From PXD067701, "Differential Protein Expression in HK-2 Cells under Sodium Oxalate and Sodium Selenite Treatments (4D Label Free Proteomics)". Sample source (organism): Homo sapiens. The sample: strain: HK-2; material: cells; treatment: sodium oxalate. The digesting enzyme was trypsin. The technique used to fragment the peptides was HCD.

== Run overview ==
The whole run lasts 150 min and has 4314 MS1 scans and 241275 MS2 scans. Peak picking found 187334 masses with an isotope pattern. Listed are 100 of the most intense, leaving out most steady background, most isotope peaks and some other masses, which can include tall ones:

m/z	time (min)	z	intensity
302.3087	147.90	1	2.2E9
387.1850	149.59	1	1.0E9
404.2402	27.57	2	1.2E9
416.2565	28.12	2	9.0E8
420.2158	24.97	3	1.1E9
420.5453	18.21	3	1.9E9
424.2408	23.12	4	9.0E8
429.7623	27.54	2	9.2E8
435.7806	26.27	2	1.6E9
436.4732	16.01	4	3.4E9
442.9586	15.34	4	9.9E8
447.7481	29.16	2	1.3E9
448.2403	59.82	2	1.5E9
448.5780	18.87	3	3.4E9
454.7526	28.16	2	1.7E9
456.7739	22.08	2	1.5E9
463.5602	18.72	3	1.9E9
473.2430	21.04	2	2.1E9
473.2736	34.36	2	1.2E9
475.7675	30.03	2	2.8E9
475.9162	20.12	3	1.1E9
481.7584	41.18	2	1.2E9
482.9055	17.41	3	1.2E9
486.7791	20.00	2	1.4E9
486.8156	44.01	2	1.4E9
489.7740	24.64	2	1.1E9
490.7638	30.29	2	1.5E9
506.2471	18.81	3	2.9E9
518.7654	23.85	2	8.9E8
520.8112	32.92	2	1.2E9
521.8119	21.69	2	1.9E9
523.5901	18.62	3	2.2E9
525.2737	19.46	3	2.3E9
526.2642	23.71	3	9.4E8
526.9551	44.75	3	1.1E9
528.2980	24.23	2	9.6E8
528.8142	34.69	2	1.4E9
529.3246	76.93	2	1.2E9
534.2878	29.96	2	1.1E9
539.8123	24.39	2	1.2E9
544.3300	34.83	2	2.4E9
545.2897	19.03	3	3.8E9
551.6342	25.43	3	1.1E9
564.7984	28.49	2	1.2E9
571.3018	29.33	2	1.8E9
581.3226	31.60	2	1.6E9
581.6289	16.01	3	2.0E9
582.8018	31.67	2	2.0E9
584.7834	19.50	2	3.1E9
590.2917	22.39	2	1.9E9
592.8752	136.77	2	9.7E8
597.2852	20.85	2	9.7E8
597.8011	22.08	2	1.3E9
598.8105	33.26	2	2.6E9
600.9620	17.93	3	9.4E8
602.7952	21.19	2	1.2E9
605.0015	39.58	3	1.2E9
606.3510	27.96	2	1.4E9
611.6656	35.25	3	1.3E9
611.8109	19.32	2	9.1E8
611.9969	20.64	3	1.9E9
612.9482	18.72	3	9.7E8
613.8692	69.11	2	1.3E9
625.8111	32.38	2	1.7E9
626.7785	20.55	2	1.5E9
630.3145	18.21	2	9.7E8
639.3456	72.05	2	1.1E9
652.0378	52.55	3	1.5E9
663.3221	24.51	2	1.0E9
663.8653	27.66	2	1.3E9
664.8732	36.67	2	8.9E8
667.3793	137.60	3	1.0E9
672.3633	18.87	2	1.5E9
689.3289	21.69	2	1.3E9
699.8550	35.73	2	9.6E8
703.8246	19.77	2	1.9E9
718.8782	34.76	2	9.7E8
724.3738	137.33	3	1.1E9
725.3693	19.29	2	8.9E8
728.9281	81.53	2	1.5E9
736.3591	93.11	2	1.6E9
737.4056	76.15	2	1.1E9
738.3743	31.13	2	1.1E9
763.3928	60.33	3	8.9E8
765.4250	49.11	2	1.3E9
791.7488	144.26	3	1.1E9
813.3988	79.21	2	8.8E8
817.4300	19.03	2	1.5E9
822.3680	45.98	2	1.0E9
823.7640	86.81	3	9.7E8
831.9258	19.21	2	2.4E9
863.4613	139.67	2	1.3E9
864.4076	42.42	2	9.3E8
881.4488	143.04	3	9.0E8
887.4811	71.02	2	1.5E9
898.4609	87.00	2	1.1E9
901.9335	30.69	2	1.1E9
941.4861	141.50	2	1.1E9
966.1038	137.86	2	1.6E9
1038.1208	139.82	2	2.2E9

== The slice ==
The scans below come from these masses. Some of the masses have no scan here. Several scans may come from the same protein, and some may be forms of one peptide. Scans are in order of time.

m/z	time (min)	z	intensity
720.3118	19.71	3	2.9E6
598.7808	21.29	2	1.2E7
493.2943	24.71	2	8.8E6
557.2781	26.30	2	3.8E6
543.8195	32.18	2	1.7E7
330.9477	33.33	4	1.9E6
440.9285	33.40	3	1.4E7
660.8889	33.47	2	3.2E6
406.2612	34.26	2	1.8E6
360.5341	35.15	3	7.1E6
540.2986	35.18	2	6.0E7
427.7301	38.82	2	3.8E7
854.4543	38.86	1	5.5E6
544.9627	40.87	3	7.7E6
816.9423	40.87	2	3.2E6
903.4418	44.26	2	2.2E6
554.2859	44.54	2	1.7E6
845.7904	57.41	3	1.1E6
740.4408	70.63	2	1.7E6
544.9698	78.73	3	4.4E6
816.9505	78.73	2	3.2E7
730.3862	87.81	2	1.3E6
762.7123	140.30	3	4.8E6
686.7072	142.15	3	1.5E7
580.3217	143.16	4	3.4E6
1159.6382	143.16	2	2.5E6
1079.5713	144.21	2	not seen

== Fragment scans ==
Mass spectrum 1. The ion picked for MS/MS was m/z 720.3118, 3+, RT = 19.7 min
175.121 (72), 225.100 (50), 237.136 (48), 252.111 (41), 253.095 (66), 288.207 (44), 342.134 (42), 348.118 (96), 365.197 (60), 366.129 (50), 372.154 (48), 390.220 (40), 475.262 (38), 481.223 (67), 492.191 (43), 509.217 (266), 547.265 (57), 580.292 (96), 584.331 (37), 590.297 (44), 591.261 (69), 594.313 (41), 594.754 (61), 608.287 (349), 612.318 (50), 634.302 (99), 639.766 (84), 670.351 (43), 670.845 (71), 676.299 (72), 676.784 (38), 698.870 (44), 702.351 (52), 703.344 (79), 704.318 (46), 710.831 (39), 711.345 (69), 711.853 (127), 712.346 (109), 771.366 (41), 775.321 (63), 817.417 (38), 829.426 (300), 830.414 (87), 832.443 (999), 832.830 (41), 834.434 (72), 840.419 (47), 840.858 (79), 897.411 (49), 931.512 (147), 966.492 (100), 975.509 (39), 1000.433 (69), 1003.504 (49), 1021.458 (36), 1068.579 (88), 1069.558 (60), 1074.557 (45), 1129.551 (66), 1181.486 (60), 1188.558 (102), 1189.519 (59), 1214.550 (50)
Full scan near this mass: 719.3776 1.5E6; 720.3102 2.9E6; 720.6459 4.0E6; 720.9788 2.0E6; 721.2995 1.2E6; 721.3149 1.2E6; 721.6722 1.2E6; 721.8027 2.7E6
Identified fragments:
y8: 634.302
y17²⁺: 840.858
y1: 175.121
y11: 1000.433
y16-NH3²⁺: 775.321
y13²⁺: 594.754
y7: 547.265
y9: 771.366
Shortlist:
1. DSYLNQSYGMDNHSGGGGGSR - highly likely
Protein: DBIRD complex subunit ZNF326 (ZNF326, Q5BKZ1)

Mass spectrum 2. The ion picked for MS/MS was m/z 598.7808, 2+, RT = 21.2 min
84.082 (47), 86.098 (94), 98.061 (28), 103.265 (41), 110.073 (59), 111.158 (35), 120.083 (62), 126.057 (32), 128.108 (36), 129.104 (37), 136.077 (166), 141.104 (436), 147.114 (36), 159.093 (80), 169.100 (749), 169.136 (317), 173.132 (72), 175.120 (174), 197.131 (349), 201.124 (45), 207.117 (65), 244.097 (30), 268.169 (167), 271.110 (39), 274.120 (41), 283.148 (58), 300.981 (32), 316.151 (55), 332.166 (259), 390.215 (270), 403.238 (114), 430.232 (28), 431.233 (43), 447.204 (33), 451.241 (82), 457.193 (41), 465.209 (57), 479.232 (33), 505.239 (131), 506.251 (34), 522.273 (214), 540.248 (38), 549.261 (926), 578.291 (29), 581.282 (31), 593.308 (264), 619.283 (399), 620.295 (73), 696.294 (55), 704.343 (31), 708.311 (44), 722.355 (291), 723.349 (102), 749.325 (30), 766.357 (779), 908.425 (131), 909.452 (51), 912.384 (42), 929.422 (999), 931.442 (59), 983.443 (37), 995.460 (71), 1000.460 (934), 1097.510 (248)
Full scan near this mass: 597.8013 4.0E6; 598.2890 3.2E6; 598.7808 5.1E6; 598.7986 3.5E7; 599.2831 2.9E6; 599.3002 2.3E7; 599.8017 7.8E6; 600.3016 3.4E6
Identified fragments:
y6: 722.355
y5: 593.308
y4: 522.273
y1: 175.120
imm Y: 136.077
y4-NH3: 505.239
y7: 908.425
imm W: 159.093
y8: 995.460
b5-H2O: 457.193
b4-H2O: 271.110
y6-H2O: 704.343
Shortlist:
1. GGSSWEAPYSR - highly likely
Protein: DBIRD complex subunit ZNF326 (ZNF326, Q5BKZ1)

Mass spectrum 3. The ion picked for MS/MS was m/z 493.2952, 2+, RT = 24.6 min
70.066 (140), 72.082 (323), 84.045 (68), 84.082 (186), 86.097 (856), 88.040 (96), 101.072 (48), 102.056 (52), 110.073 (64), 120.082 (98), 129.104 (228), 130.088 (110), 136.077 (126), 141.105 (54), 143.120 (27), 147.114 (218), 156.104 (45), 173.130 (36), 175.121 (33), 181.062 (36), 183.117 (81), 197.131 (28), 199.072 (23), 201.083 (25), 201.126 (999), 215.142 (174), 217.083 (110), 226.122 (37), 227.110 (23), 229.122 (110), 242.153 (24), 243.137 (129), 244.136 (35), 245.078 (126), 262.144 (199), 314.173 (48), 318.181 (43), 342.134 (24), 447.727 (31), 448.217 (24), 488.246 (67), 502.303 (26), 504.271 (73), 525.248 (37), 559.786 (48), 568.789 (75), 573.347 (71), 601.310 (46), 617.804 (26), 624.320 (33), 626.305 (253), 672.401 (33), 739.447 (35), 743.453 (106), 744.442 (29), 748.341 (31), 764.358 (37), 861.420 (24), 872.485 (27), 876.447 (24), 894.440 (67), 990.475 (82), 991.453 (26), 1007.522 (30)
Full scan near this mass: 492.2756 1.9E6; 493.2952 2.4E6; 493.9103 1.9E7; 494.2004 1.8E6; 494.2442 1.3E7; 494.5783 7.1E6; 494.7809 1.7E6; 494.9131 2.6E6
Identified fragments:
imm L/I: 86.097
imm V: 72.082
y1-H2O: 129.104
y1: 147.114
imm K-NH3: 84.082
a2: 215.142
b2: 243.137
y1-NH3: 130.088
y8: 743.453
y6: 573.347
imm E-H2O: 84.045
imm E: 102.056
b3: 314.173
y3: 318.181
y2-NH3: 244.136
y7: 672.401
y9: 872.485
y5: 502.303
AVA internal: 242.153
Shortlist:
1. LEAVAALGNK - almost certain
Protein: Interleukin enhancer-binding factor 2 (ILF2, Q12905)

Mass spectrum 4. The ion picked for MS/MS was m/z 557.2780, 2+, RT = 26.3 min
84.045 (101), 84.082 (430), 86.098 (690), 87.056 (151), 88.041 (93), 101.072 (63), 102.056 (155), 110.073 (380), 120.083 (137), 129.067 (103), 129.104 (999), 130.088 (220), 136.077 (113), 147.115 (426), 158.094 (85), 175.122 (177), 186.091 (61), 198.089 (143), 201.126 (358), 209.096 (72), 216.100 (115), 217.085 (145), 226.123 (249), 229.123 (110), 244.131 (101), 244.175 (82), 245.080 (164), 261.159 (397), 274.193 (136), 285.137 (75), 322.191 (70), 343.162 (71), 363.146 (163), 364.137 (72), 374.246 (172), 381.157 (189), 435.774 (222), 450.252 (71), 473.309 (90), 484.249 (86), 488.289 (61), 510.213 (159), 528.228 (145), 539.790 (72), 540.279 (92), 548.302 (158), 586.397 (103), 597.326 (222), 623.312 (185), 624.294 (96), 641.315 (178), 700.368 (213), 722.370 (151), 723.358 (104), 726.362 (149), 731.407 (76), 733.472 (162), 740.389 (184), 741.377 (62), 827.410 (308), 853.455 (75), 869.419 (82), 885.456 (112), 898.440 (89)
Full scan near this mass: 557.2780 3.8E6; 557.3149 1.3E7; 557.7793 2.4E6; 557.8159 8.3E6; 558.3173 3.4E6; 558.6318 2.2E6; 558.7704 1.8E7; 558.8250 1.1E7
Identified fragments:
y6: 827.410
y4: 597.326
y1: 175.122
imm E: 102.056
y5: 726.362
b3-H2O: 198.089
imm F: 120.083
b3: 216.100
b2: 129.067
imm E-H2O: 84.045
y7: 898.440
y8-H2O²⁺: 484.249
y1-NH3: 158.094
y3: 450.252
y2: 322.191
a2: 101.072
Shortlist:
1. AGSATEFQFR - almost certain
Protein: Small ribosomal subunit protein eS10 (RPS10, P46783) (or a close relative)

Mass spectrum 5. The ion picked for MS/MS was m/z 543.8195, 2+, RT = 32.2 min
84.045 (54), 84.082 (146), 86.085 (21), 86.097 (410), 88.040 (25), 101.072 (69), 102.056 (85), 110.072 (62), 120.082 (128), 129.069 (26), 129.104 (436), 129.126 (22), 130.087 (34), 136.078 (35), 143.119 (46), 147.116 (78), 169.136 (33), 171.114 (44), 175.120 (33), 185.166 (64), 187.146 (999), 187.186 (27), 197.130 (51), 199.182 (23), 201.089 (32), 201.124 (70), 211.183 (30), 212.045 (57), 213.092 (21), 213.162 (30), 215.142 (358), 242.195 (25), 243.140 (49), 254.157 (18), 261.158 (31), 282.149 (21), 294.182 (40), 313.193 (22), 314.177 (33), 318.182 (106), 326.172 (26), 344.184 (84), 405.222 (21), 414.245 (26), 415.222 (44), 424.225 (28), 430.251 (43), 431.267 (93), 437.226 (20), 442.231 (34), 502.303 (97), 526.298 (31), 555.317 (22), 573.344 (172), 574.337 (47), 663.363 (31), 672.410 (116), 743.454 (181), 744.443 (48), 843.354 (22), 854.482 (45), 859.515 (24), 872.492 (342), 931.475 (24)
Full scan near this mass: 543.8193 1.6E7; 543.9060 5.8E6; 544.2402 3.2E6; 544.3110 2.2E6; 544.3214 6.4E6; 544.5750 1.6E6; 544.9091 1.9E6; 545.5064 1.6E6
Against scan 3, this peptide measures about 101.05 Da heavier. Recurring here: that scan's y1, y3, y5, y6, y7, y8 and y9. Shifted by that mass: that scan's b2 to 344.184 (b3 here), b3 to 415.222 (b4 here).
Identified fragments:
a2: 187.146
y1-H2O: 129.104
imm L/I: 86.097
b2: 215.142
y9: 872.492
y8: 743.454
y6: 573.344
imm K-NH3: 84.082
y7: 672.410
y3: 318.182
y5: 502.303
y4: 431.267
imm E: 102.056
b3: 344.184
y1: 147.116
imm E-H2O: 84.045
b2-H2O: 197.130
y5-NH3²⁺: 243.140
AV-CO internal: 143.119
y9-H2O: 854.482
b4: 415.222
AV internal: 171.114
y1-NH3: 130.087
LEA internal: 314.177
EA internal: 201.089
y2: 261.158
b3-H2O: 326.172
y4-NH3: 414.245
AVAA internal: 313.193
Shortlist:
1. TLEAVAALGNK - almost certain
Protein: Interleukin enhancer-binding factor 2 (ILF2, Q12905)

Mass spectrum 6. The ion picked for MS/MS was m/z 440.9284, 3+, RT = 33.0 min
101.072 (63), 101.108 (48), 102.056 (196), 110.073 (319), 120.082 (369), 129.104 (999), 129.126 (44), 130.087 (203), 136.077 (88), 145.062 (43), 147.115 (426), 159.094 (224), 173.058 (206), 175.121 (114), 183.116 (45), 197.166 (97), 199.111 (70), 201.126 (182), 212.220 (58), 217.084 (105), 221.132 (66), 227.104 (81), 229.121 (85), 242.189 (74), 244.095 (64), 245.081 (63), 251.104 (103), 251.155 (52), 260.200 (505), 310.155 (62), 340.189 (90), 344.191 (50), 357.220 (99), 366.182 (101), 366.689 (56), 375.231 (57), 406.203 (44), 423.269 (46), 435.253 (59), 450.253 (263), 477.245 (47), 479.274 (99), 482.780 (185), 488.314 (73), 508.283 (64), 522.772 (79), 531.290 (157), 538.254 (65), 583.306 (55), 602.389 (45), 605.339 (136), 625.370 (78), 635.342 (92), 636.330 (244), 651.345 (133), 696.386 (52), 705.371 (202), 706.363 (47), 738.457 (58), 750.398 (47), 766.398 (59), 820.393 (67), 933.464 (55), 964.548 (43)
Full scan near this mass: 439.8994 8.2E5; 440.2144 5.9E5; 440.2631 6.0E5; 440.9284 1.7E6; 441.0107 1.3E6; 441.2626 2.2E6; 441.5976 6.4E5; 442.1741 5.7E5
Identified fragments:
y1-H2O: 129.104
y2: 260.200
y1: 147.115
imm H: 110.073
y1-NH3: 130.087
imm E: 102.056
y8²⁺: 482.780
b9²⁺: 531.290
HLD internal: 366.182
b3: 357.220
b3-NH3: 340.189
b9-NH3²⁺: 522.772
y5: 625.370
b2: 242.189
y4: 488.314
precursor-NH3³⁺: 435.253
y6: 738.457
y3: 375.231
b5: 583.306
b6: 696.386
a1: 101.108
y8: 964.548
Shortlist:
1. KLDPELHLDIK - almost certain
Protein: Interleukin enhancer-binding factor 2 (ILF2, Q12905)

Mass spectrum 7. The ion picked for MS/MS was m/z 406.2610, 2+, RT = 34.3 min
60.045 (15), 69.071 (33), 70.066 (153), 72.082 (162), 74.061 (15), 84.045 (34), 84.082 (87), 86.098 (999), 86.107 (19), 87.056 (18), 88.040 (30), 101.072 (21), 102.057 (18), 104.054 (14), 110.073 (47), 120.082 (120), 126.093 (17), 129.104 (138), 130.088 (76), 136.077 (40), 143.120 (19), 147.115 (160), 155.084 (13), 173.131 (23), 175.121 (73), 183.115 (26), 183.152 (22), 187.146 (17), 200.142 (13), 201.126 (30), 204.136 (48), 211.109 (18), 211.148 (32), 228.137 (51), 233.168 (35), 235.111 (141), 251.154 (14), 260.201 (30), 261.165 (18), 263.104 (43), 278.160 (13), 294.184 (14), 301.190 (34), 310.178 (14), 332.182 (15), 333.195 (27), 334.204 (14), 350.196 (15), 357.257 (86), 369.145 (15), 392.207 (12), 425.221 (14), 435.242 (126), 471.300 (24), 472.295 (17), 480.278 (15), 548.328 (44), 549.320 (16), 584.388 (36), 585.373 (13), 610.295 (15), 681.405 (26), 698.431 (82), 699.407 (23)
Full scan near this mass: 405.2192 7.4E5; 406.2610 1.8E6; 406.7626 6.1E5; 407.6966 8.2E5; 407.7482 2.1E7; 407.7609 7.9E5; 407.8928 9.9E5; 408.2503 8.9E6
Identified fragments:
imm L/I: 86.098
y1: 147.115
imm P: 70.066
y1-H2O: 129.104
imm K-NH3: 84.082
y3: 357.257
y6: 698.431
y1-NH3: 130.088
b2: 228.137
y5: 584.388
PL internal: 211.148
y2: 260.201
y6-NH3: 681.405
y4: 471.300
PL-CO internal: 183.152
imm N: 87.056
b2-NH3: 211.109
a2: 200.142
Shortlist:
1. INLNPLK - almost certain
Protein: Synaptophysin-like protein 1 (SYPL1, Q16563)

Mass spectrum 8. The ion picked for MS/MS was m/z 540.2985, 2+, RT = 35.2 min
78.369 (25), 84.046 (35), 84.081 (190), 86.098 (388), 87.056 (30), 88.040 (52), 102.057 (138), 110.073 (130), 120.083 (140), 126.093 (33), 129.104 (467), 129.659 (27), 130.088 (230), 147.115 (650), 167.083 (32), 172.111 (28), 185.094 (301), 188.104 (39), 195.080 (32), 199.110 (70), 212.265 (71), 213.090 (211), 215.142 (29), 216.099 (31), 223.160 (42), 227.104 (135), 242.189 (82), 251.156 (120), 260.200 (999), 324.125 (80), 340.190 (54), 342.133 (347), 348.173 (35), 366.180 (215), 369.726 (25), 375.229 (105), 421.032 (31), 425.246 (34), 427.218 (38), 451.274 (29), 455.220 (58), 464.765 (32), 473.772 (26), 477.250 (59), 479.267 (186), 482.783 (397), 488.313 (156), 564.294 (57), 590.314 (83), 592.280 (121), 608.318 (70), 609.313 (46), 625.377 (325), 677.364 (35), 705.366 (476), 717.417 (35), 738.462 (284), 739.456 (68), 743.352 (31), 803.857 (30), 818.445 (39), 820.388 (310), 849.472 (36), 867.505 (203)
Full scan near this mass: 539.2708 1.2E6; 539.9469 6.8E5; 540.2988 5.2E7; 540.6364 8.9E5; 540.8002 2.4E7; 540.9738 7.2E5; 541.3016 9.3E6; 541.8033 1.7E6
Compared with scan 6, the neutral mass is about 241.18 Da lighter. Shared peaks include scan 6's y1, y2, y3, y4, y5, y6 and y8²⁺. Moved by the same mass: that scan's b5 to 342.133 (b3 here).
Identified fragments:
y2: 260.200
y1: 147.115
b6: 705.366
y1-H2O: 129.104
y8²⁺: 482.783
imm L/I: 86.098
b3: 342.133
y5: 625.377
b7: 820.388
a2: 185.094
y6: 738.462
y1-NH3: 130.088
HLD internal: 366.180
b2: 213.090
y7: 867.505
imm K-NH3: 84.081
LHLD internal: 479.267
y4: 488.313
imm E: 102.057
PE internal: 227.104
imm H: 110.073
b5: 592.280
y3: 375.229
y2-H2O: 242.189
b3-H2O: 324.125
PE-CO internal: 199.110
PELH internal: 477.250
b4: 455.220
PEL internal: 340.190
a1: 88.040
imm E-H2O: 84.046
y7-H2O²⁺: 425.246
b2-H2O: 195.080
Shortlist:
1. DPELHLDIK - almost certain
Protein: Interleukin enhancer-binding factor 2 (ILF2, Q12905)

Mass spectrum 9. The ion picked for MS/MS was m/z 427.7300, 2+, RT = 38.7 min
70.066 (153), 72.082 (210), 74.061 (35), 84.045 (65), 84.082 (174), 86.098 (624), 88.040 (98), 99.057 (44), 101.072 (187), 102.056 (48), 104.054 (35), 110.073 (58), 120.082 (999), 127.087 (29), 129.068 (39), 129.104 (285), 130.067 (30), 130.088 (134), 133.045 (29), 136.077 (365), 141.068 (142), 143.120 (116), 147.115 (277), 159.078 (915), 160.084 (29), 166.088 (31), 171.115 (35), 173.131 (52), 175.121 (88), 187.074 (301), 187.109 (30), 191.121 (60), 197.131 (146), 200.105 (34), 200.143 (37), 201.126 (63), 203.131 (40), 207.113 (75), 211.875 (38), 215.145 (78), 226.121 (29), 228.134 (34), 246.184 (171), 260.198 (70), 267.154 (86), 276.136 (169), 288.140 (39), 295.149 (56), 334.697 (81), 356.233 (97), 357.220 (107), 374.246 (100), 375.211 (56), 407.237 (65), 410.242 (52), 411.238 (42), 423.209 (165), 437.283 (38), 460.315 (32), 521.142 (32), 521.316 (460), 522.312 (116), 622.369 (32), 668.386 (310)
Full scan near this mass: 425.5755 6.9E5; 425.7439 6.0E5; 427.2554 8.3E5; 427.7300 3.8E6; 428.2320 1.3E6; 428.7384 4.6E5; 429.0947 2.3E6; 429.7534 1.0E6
Identified fragments:
imm F: 120.082
a2: 159.078
y4: 521.316
y5: 668.386
b2: 187.074
y1-H2O: 129.104
y1: 147.115
imm V: 72.082
imm Q: 101.072
imm K-NH3: 84.082
y2: 246.184
FQ internal: 276.136
FFQ internal: 423.209
y1-NH3: 130.088
y3-NH3: 357.220
y3: 374.246
a1: 88.040
y3-H2O: 356.233
FF-CO internal: 267.154
y5²⁺: 334.697
imm Q-NH3: 84.045
FF internal: 295.149
Shortlist:
1. DAFFQVK - almost certain
Protein: Delta(3,5)-Delta(2,4)-dienoyl-CoA isomerase, mitochondrial (ECH1, Q13011)

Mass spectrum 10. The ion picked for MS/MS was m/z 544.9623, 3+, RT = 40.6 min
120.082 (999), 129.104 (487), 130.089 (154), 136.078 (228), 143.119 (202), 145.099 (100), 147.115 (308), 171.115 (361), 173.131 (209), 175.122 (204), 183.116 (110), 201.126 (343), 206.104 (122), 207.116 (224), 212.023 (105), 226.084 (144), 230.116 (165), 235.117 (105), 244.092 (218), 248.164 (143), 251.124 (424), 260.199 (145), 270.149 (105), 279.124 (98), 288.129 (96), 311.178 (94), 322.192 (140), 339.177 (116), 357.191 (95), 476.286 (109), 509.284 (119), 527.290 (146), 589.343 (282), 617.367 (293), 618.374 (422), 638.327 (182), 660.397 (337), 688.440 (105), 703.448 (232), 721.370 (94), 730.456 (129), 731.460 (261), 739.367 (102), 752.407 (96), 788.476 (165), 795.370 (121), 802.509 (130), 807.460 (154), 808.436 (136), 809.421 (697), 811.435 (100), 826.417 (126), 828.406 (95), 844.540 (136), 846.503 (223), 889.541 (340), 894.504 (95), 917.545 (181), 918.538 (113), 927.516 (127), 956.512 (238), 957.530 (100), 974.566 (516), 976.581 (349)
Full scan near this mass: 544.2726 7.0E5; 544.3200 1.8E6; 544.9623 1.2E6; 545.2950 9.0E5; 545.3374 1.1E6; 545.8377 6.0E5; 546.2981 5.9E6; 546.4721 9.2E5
Identified fragments:
imm F: 120.082
y1-H2O: 129.104
y6: 660.397
y1: 147.115
b6: 638.327
y1-NH3: 130.089
y7: 807.460
y2: 260.199
y6-NH3²⁺: 322.192
b8: 826.417
b5: 509.284
b7: 739.367
y8: 894.504
b7-H2O: 721.370
Shortlist:
1. KPAPDETSFSEALLK - highly likely
Protein: Interleukin enhancer-binding factor 2 (ILF2, Q12905)

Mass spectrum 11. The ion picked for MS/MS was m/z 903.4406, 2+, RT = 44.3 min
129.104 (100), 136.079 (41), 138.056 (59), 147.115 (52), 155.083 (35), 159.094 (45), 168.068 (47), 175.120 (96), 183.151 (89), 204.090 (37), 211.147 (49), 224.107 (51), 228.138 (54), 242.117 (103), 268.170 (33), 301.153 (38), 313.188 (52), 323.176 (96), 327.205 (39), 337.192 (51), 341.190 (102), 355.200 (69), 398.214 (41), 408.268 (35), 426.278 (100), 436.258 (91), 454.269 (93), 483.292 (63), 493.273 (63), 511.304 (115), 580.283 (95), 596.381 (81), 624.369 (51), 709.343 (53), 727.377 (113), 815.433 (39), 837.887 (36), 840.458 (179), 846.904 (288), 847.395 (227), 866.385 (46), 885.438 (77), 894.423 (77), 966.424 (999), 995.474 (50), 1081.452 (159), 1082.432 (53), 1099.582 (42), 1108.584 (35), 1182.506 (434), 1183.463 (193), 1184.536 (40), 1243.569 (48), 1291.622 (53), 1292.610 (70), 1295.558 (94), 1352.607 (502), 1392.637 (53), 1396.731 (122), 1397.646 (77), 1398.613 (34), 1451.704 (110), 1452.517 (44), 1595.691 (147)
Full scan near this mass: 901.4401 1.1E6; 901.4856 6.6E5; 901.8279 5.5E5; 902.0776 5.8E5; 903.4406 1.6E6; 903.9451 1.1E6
Identified fragments:
y8: 966.424
y12: 1352.607
y10: 1182.506
y16²⁺: 846.904
b9: 840.458
y9: 1081.452
y15: 1595.691
PGS internal: 242.117
a5: 426.278
y1: 175.120
y5: 580.283
y11: 1295.558
b5: 454.269
b5-H2O: 436.258
a2: 183.151
a7: 596.381
precursor-H2O²⁺: 894.423
b4: 355.200
b6-H2O: 493.273
y6: 709.343
PGS-H2O internal: 224.107
b4-H2O: 337.192
b7: 624.369
b2: 211.147
a4: 327.205
GSVG internal: 301.153
y16-H2O²⁺: 837.887
PG internal: 155.083
b3: 268.170
Shortlist:
1. LPGSVGITDPC[Carbamidomethyl]ESGNFR - almost certain
Protein: Interleukin enhancer-binding factor 2 (ILF2, Q12905)

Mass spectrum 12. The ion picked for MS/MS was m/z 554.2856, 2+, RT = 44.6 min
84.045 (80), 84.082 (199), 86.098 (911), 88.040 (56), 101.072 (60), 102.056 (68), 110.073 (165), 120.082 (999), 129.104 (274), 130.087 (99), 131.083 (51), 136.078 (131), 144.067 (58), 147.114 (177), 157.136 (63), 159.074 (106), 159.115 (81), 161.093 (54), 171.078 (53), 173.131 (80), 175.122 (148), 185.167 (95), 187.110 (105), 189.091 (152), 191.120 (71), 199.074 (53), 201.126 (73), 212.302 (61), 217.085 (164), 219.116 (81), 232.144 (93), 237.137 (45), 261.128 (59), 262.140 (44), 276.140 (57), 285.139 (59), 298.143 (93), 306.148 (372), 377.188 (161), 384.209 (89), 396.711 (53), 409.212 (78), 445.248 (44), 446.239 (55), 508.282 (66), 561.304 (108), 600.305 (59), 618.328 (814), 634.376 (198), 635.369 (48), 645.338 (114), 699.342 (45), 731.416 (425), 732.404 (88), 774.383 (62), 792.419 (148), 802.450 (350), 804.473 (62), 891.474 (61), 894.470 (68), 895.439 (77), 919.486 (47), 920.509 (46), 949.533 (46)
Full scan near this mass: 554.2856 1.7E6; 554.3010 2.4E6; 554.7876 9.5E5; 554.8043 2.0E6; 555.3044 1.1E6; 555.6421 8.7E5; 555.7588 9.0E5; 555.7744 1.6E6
Identified fragments:
imm F: 120.082
y1-H2O: 129.104
imm K-NH3: 84.082
y1: 147.114
imm H: 110.073
b2: 217.085
a2: 189.091
y6: 792.419
y5: 645.338
y1-NH3: 130.087
b3-H2O: 298.143
VFH internal: 384.209
y3: 409.212
y4: 508.282
y6-H2O: 774.383
y7: 891.474
a1: 88.040
y7²⁺: 446.239
y6²⁺: 396.711
b2-H2O: 199.074
b6: 699.342
y2: 262.140
Shortlist:
1. DTVFHVFDK - almost certain
Protein: Exosome complex exonuclease RRP44 (DIS3, Q9Y2L1)

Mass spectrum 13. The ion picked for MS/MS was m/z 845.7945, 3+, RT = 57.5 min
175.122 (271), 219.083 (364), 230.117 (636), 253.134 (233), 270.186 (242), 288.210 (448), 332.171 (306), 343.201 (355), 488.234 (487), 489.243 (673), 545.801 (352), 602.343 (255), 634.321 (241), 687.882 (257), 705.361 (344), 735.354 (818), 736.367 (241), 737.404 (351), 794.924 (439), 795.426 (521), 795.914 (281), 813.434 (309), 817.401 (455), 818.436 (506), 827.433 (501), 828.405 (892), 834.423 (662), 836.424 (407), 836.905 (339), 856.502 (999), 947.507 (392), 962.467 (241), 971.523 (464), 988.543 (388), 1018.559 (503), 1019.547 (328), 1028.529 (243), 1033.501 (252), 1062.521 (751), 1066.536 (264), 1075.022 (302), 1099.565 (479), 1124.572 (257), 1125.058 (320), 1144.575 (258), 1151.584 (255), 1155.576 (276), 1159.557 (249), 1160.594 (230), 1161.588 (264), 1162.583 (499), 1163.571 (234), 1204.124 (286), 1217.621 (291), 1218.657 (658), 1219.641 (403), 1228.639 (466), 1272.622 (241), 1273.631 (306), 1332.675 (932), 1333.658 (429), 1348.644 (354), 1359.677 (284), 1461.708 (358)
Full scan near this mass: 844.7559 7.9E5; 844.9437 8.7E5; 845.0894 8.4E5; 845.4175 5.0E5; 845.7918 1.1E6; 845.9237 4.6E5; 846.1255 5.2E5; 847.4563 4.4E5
Identified fragments:
b9-NH3: 856.502
y13: 1332.675
y6: 735.354
y9: 1062.521
y7: 834.423
b17²⁺+i: 795.426
y7-NH3: 817.401
y2: 288.210
b17²⁺: 794.924
y8: 947.507
b11²⁺: 545.801
b16²⁺: 737.404
y24²⁺: 1204.124
y1: 175.122
y10: 1161.588
y10-NH3: 1144.575
b15²⁺: 687.882
b23²⁺: 1124.572
b12²⁺: 602.343
Shortlist:
1. KPVIAAVHGGC[Carbamidomethyl]IGGGVDLVTAC[Carbamidomethyl]DIR - highly likely
Protein: Delta(3,5)-Delta(2,4)-dienoyl-CoA isomerase, mitochondrial (ECH1, Q13011)

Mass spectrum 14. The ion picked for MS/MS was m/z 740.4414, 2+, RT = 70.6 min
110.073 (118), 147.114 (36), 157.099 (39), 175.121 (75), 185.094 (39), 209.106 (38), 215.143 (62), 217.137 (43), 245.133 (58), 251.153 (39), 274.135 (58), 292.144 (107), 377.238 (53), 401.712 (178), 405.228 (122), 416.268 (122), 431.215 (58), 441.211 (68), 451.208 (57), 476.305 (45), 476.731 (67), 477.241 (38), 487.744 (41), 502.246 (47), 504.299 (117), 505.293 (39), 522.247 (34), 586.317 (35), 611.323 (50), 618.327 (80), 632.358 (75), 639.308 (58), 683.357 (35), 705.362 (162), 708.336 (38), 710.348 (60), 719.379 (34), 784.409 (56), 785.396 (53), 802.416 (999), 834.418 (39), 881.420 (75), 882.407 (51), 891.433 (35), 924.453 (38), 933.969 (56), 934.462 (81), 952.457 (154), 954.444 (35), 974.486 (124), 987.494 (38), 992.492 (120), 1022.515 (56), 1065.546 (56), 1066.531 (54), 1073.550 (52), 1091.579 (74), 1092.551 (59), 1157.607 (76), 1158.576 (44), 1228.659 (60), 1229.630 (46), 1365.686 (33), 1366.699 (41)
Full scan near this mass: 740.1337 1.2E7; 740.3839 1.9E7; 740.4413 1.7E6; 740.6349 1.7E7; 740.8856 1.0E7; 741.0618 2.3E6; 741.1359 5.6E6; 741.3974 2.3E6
Identified fragments:
imm H: 110.073
b2-H2O: 185.094
y1: 147.114
b9-H2O: 891.433
Shortlist:
1. TTGHNVADLVVILK - less likely
Protein: Interleukin enhancer-binding factor 2 (ILF2, Q12905), if the peptide is right

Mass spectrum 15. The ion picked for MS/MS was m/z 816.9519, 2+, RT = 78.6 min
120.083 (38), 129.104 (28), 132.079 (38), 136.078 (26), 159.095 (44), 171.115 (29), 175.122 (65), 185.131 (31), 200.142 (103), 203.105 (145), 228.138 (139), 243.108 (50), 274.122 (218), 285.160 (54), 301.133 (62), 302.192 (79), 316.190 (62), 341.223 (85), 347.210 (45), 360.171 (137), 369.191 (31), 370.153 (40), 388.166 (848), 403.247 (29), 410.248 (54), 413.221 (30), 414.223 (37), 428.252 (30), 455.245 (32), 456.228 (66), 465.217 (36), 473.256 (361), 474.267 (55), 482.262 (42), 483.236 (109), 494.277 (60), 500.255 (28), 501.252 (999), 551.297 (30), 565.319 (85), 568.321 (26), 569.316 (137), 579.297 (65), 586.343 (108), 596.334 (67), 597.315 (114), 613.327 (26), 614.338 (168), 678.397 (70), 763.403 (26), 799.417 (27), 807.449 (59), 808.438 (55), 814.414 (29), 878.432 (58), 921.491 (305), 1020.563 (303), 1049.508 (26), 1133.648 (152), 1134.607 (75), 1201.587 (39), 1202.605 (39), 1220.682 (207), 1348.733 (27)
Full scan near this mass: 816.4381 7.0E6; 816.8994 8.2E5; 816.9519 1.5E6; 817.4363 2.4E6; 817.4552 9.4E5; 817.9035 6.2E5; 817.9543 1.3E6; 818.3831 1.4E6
Identified fragments:
y8: 921.491
y9: 1020.563
y11: 1220.682
y10: 1133.648
y5: 565.319
y6: 678.397
y1: 175.122
y4: 494.277
y7: 807.449
precursor-NH3²⁺: 808.438
b3: 285.160
y3: 347.210
imm F: 120.083
b4: 413.221
b2: 171.115
b5: 500.255
y12: 1348.733
Shortlist:
1. IGNQSLVNELAFTAR - almost certain
Protein: Delta(3,5)-Delta(2,4)-dienoyl-CoA isomerase, mitochondrial (ECH1, Q13011)

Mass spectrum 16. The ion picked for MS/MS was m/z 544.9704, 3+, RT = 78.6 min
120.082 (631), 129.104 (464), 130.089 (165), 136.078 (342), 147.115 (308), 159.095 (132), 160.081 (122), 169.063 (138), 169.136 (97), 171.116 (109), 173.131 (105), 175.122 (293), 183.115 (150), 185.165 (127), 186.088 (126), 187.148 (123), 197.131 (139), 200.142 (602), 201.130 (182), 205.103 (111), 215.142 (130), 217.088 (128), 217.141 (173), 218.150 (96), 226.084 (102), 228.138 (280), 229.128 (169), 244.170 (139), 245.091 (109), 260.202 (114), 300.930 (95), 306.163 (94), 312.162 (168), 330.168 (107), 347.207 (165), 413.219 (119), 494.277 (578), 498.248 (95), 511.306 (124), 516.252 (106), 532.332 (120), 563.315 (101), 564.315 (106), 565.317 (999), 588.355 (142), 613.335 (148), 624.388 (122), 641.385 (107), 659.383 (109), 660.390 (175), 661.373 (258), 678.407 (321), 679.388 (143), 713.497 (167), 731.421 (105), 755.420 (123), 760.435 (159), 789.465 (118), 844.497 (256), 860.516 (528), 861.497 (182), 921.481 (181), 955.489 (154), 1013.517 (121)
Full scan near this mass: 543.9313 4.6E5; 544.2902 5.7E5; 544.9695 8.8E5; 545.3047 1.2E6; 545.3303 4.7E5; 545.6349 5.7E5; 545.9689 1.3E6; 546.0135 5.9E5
The same neutral mass as scan 15, in a different charge state and at about the same time. The peaks in common include scan 15's b2, b4, y1, y3, y4, y5, y6 and y8.
Identified fragments:
y5: 565.317
imm F: 120.082
y4: 494.277
y6: 678.407
y1: 175.122
y6-NH3: 661.373
y8: 921.481
y6-H2O: 660.390
y2-NH3: 229.128
y3: 347.207
b9: 955.489
b6: 613.335
b4: 413.219
b2: 171.116
Shortlist:
1. IGNQSLVNELAFTAR - almost certain
Protein: Delta(3,5)-Delta(2,4)-dienoyl-CoA isomerase, mitochondrial (ECH1, Q13011)

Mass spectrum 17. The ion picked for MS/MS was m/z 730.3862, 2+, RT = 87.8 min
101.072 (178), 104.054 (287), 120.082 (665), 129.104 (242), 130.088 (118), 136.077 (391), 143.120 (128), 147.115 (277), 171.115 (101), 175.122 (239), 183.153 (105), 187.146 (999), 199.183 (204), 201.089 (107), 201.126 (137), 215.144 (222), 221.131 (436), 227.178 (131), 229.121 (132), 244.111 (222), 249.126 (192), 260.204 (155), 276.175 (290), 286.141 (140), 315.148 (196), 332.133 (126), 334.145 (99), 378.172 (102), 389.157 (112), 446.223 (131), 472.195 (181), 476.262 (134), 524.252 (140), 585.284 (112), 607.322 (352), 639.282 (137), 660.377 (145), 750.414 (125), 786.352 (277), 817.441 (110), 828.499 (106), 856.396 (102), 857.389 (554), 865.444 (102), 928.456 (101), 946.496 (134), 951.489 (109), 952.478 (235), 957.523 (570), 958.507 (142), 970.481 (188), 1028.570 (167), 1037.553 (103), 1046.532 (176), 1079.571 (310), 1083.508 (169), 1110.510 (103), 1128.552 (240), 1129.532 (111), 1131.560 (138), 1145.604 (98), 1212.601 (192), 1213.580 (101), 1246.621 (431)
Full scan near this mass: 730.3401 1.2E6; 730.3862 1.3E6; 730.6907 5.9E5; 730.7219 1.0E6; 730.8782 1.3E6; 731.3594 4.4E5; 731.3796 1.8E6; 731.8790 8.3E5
Identified fragments:
y1: 147.115
y1-H2O: 129.104
b2: 244.111
b3: 315.148
imm Q: 101.072
y9: 1046.532
y1-NH3: 130.088
y10: 1145.604
Shortlist:
1. GWAVEQELASLEK - about even
Protein: SHC SH2 domain-binding protein 1 (SHCBP1, Q8NEM2), if the peptide is right

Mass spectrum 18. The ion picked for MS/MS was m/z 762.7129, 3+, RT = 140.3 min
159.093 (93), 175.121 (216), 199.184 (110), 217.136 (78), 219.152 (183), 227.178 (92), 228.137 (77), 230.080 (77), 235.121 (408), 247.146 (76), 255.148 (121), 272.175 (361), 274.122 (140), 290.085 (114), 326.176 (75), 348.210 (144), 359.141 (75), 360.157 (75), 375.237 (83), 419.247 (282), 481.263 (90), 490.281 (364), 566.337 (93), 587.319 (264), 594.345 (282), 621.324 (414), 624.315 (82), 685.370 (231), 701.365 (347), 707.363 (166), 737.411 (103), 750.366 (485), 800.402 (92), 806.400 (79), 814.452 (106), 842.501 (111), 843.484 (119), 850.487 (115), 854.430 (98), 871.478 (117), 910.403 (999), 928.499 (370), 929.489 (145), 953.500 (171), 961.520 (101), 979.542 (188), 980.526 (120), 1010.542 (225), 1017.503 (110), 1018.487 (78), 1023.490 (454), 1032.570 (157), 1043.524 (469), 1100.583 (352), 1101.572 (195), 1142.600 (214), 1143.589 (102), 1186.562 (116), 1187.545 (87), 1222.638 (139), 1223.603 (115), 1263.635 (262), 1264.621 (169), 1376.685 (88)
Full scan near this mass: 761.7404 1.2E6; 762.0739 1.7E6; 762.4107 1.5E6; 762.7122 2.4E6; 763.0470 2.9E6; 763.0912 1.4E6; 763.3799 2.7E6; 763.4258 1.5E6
Identified fragments:
y7: 910.403
y6: 750.366
y8: 1023.490
y5: 621.324
PH internal: 235.121
y4: 490.281
y2: 272.175
b9: 1100.583
b5: 594.345
y3: 419.247
b10: 1263.635
y1: 175.121
a2: 219.152
b8: 953.500
PHIPFD internal: 707.363
PHI internal: 348.210
y2-NH3: 255.148
y9: 1186.562
C[Carbamidomethyl]E internal: 290.085
b4: 481.263
b2: 247.146
PFD internal: 360.157
Shortlist:
1. FVPHIPFDFYLC[Carbamidomethyl]EMAFPR - almost certain
Protein: Interleukin enhancer-binding factor 2 (ILF2, Q12905)

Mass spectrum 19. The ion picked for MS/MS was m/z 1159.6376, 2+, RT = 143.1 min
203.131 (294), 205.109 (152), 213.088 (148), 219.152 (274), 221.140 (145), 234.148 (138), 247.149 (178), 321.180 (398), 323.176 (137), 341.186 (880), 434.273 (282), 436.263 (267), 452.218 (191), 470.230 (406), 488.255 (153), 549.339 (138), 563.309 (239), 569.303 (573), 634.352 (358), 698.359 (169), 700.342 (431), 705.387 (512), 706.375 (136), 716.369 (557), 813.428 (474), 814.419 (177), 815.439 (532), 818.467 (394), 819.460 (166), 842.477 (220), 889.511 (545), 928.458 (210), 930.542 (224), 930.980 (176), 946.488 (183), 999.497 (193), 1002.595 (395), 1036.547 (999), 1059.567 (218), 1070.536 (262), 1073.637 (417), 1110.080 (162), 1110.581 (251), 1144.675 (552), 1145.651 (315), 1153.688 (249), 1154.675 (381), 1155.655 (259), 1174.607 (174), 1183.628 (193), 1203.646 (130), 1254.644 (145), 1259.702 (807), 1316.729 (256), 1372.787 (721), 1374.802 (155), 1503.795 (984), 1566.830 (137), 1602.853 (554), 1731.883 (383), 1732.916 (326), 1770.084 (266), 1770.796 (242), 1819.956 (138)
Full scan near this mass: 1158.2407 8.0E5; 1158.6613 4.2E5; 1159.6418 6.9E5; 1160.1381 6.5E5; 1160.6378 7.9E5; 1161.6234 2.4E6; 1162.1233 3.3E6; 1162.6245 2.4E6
Identified fragments:
PDK internal: 341.186
y13: 1259.702
y14: 1372.787
PDKEV internal: 569.303
b6: 716.369
y12: 1144.675
y9: 889.511
b7: 815.439
y7: 705.387
PDKEVM internal: 700.342
y11: 1073.637
PDKE internal: 470.230
y3: 321.180
y10: 1002.595
y8: 818.467
y6: 634.352
y4: 434.273
a2: 219.152
y5: 563.309
b9: 1059.567
b8-H2O: 928.458
b8: 946.488
b2: 247.149
b10: 1174.607
b6-H2O: 698.359
FPDK internal: 488.255
PD internal: 213.088
y2: 234.148
b13-H2O²⁺: 706.375
Shortlist:
1. VFPDKEVMLDAALALAAEISSK - almost certain
Protein: Delta(3,5)-Delta(2,4)-dienoyl-CoA isomerase, mitochondrial (ECH1, Q13011)

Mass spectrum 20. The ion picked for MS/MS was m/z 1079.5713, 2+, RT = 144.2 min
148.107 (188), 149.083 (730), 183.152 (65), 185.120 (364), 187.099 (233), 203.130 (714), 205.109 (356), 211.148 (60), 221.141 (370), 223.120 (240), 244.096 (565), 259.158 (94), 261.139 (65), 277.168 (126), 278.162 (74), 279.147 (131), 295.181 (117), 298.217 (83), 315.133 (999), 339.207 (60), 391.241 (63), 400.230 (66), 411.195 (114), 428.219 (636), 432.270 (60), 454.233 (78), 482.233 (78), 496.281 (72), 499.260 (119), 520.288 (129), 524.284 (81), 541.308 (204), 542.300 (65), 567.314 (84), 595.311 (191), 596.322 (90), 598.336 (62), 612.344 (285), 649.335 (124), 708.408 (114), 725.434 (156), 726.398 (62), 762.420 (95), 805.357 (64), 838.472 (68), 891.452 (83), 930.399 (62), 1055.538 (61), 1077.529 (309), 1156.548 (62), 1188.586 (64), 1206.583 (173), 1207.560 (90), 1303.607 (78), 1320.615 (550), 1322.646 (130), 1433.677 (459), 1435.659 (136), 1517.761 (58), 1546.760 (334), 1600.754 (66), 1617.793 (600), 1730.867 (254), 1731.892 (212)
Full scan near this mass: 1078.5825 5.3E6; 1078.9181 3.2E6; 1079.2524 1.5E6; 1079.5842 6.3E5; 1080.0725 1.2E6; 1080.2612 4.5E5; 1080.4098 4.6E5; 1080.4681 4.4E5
Identified fragments:
b3: 315.133
b4: 428.219
y14: 1617.793
b2: 244.096
y11: 1320.615
y12: 1433.677
y13: 1546.760
y9: 1077.529
b6: 612.344
y15: 1730.867
b5: 541.308
b6-NH3: 595.311
y10: 1206.583
b7: 725.434
y4: 520.288
y5: 649.335
b4-NH3: 411.195
b7-NH3: 708.408
y6: 762.420
y7: 891.452
ALI internal: 298.217
b5-NH3: 524.284
y11-NH3: 1303.607
y2: 278.162
y14-NH3: 1600.754
y3: 391.241
Shortlist:
1. NEALIALLNEGEELEELMK - almost certain
Protein: Plastin-1 (PLS1, Q14651)

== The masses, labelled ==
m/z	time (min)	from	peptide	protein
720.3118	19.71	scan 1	DSYLNQSYGMDNHSGGGGGSR	ZNF326
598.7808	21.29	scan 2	GGSSWEAPYSR	ZNF326
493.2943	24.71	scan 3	LEAVAALGNK	ILF2
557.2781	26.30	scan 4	AGSATEFQFR	RPS10 (or a close relative)
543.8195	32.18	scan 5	TLEAVAALGNK	ILF2
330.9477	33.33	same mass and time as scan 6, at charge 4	KLDPELHLDIK	ILF2
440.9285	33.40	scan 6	KLDPELHLDIK	ILF2
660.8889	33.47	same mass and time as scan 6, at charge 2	KLDPELHLDIK	ILF2
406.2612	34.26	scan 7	INLNPLK	SYPL1
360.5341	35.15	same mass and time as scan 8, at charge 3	DPELHLDIK	ILF2
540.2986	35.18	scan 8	DPELHLDIK	ILF2
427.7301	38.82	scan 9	DAFFQVK	ECH1
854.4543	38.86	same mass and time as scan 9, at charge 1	DAFFQVK	ECH1
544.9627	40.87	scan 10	KPAPDETSFSEALLK	ILF2
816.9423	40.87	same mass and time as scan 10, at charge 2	KPAPDETSFSEALLK	ILF2
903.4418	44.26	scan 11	LPGSVGITDPC[Carbamidomethyl]ESGNFR	ILF2
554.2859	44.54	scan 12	DTVFHVFDK	DIS3
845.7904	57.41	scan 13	KPVIAAVHGGC[Carbamidomethyl]IGGGVDLVTAC[Carbamidomethyl]DIR	ECH1
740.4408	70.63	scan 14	TTGHNVADLVVILK (only a guess)	ILF2, if the peptide is right
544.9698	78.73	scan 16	IGNQSLVNELAFTAR	ECH1
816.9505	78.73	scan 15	IGNQSLVNELAFTAR	ECH1
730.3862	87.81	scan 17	GWAVEQELASLEK (only a guess)	SHCBP1, if the peptide is right
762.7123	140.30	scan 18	FVPHIPFDFYLC[Carbamidomethyl]EMAFPR	ILF2
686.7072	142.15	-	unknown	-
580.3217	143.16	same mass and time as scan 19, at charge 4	VFPDKEVMLDAALALAAEISSK	ECH1
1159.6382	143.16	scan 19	VFPDKEVMLDAALALAAEISSK	ECH1
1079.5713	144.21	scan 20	NEALIALLNEGEELEELMK	PLS1

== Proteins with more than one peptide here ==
- Scans 1 and 2: 2 peptides of DBIRD complex subunit ZNF326 (ZNF326, Q5BKZ1). These scans cover residues 50-70 and 128-138 of its 582 residues.
- Scans 3, 5, 6, 8, 10, 11 and 18: 7 peptides of Interleukin enhancer-binding factor 2 (ILF2, Q12905). These scans cover residues 26-43, 45-59, 131-141, 186-196 and 281-297 of its 390 residues. Scan 14 may belong here too.
- Scans 9, 13, 15, 16 and 19: 4 peptides of Delta(3,5)-Delta(2,4)-dienoyl-CoA isomerase, mitochondrial (ECH1, Q13011). These scans cover residues 161-185, 190-196, 216-230 and 246-267 of its 328 residues.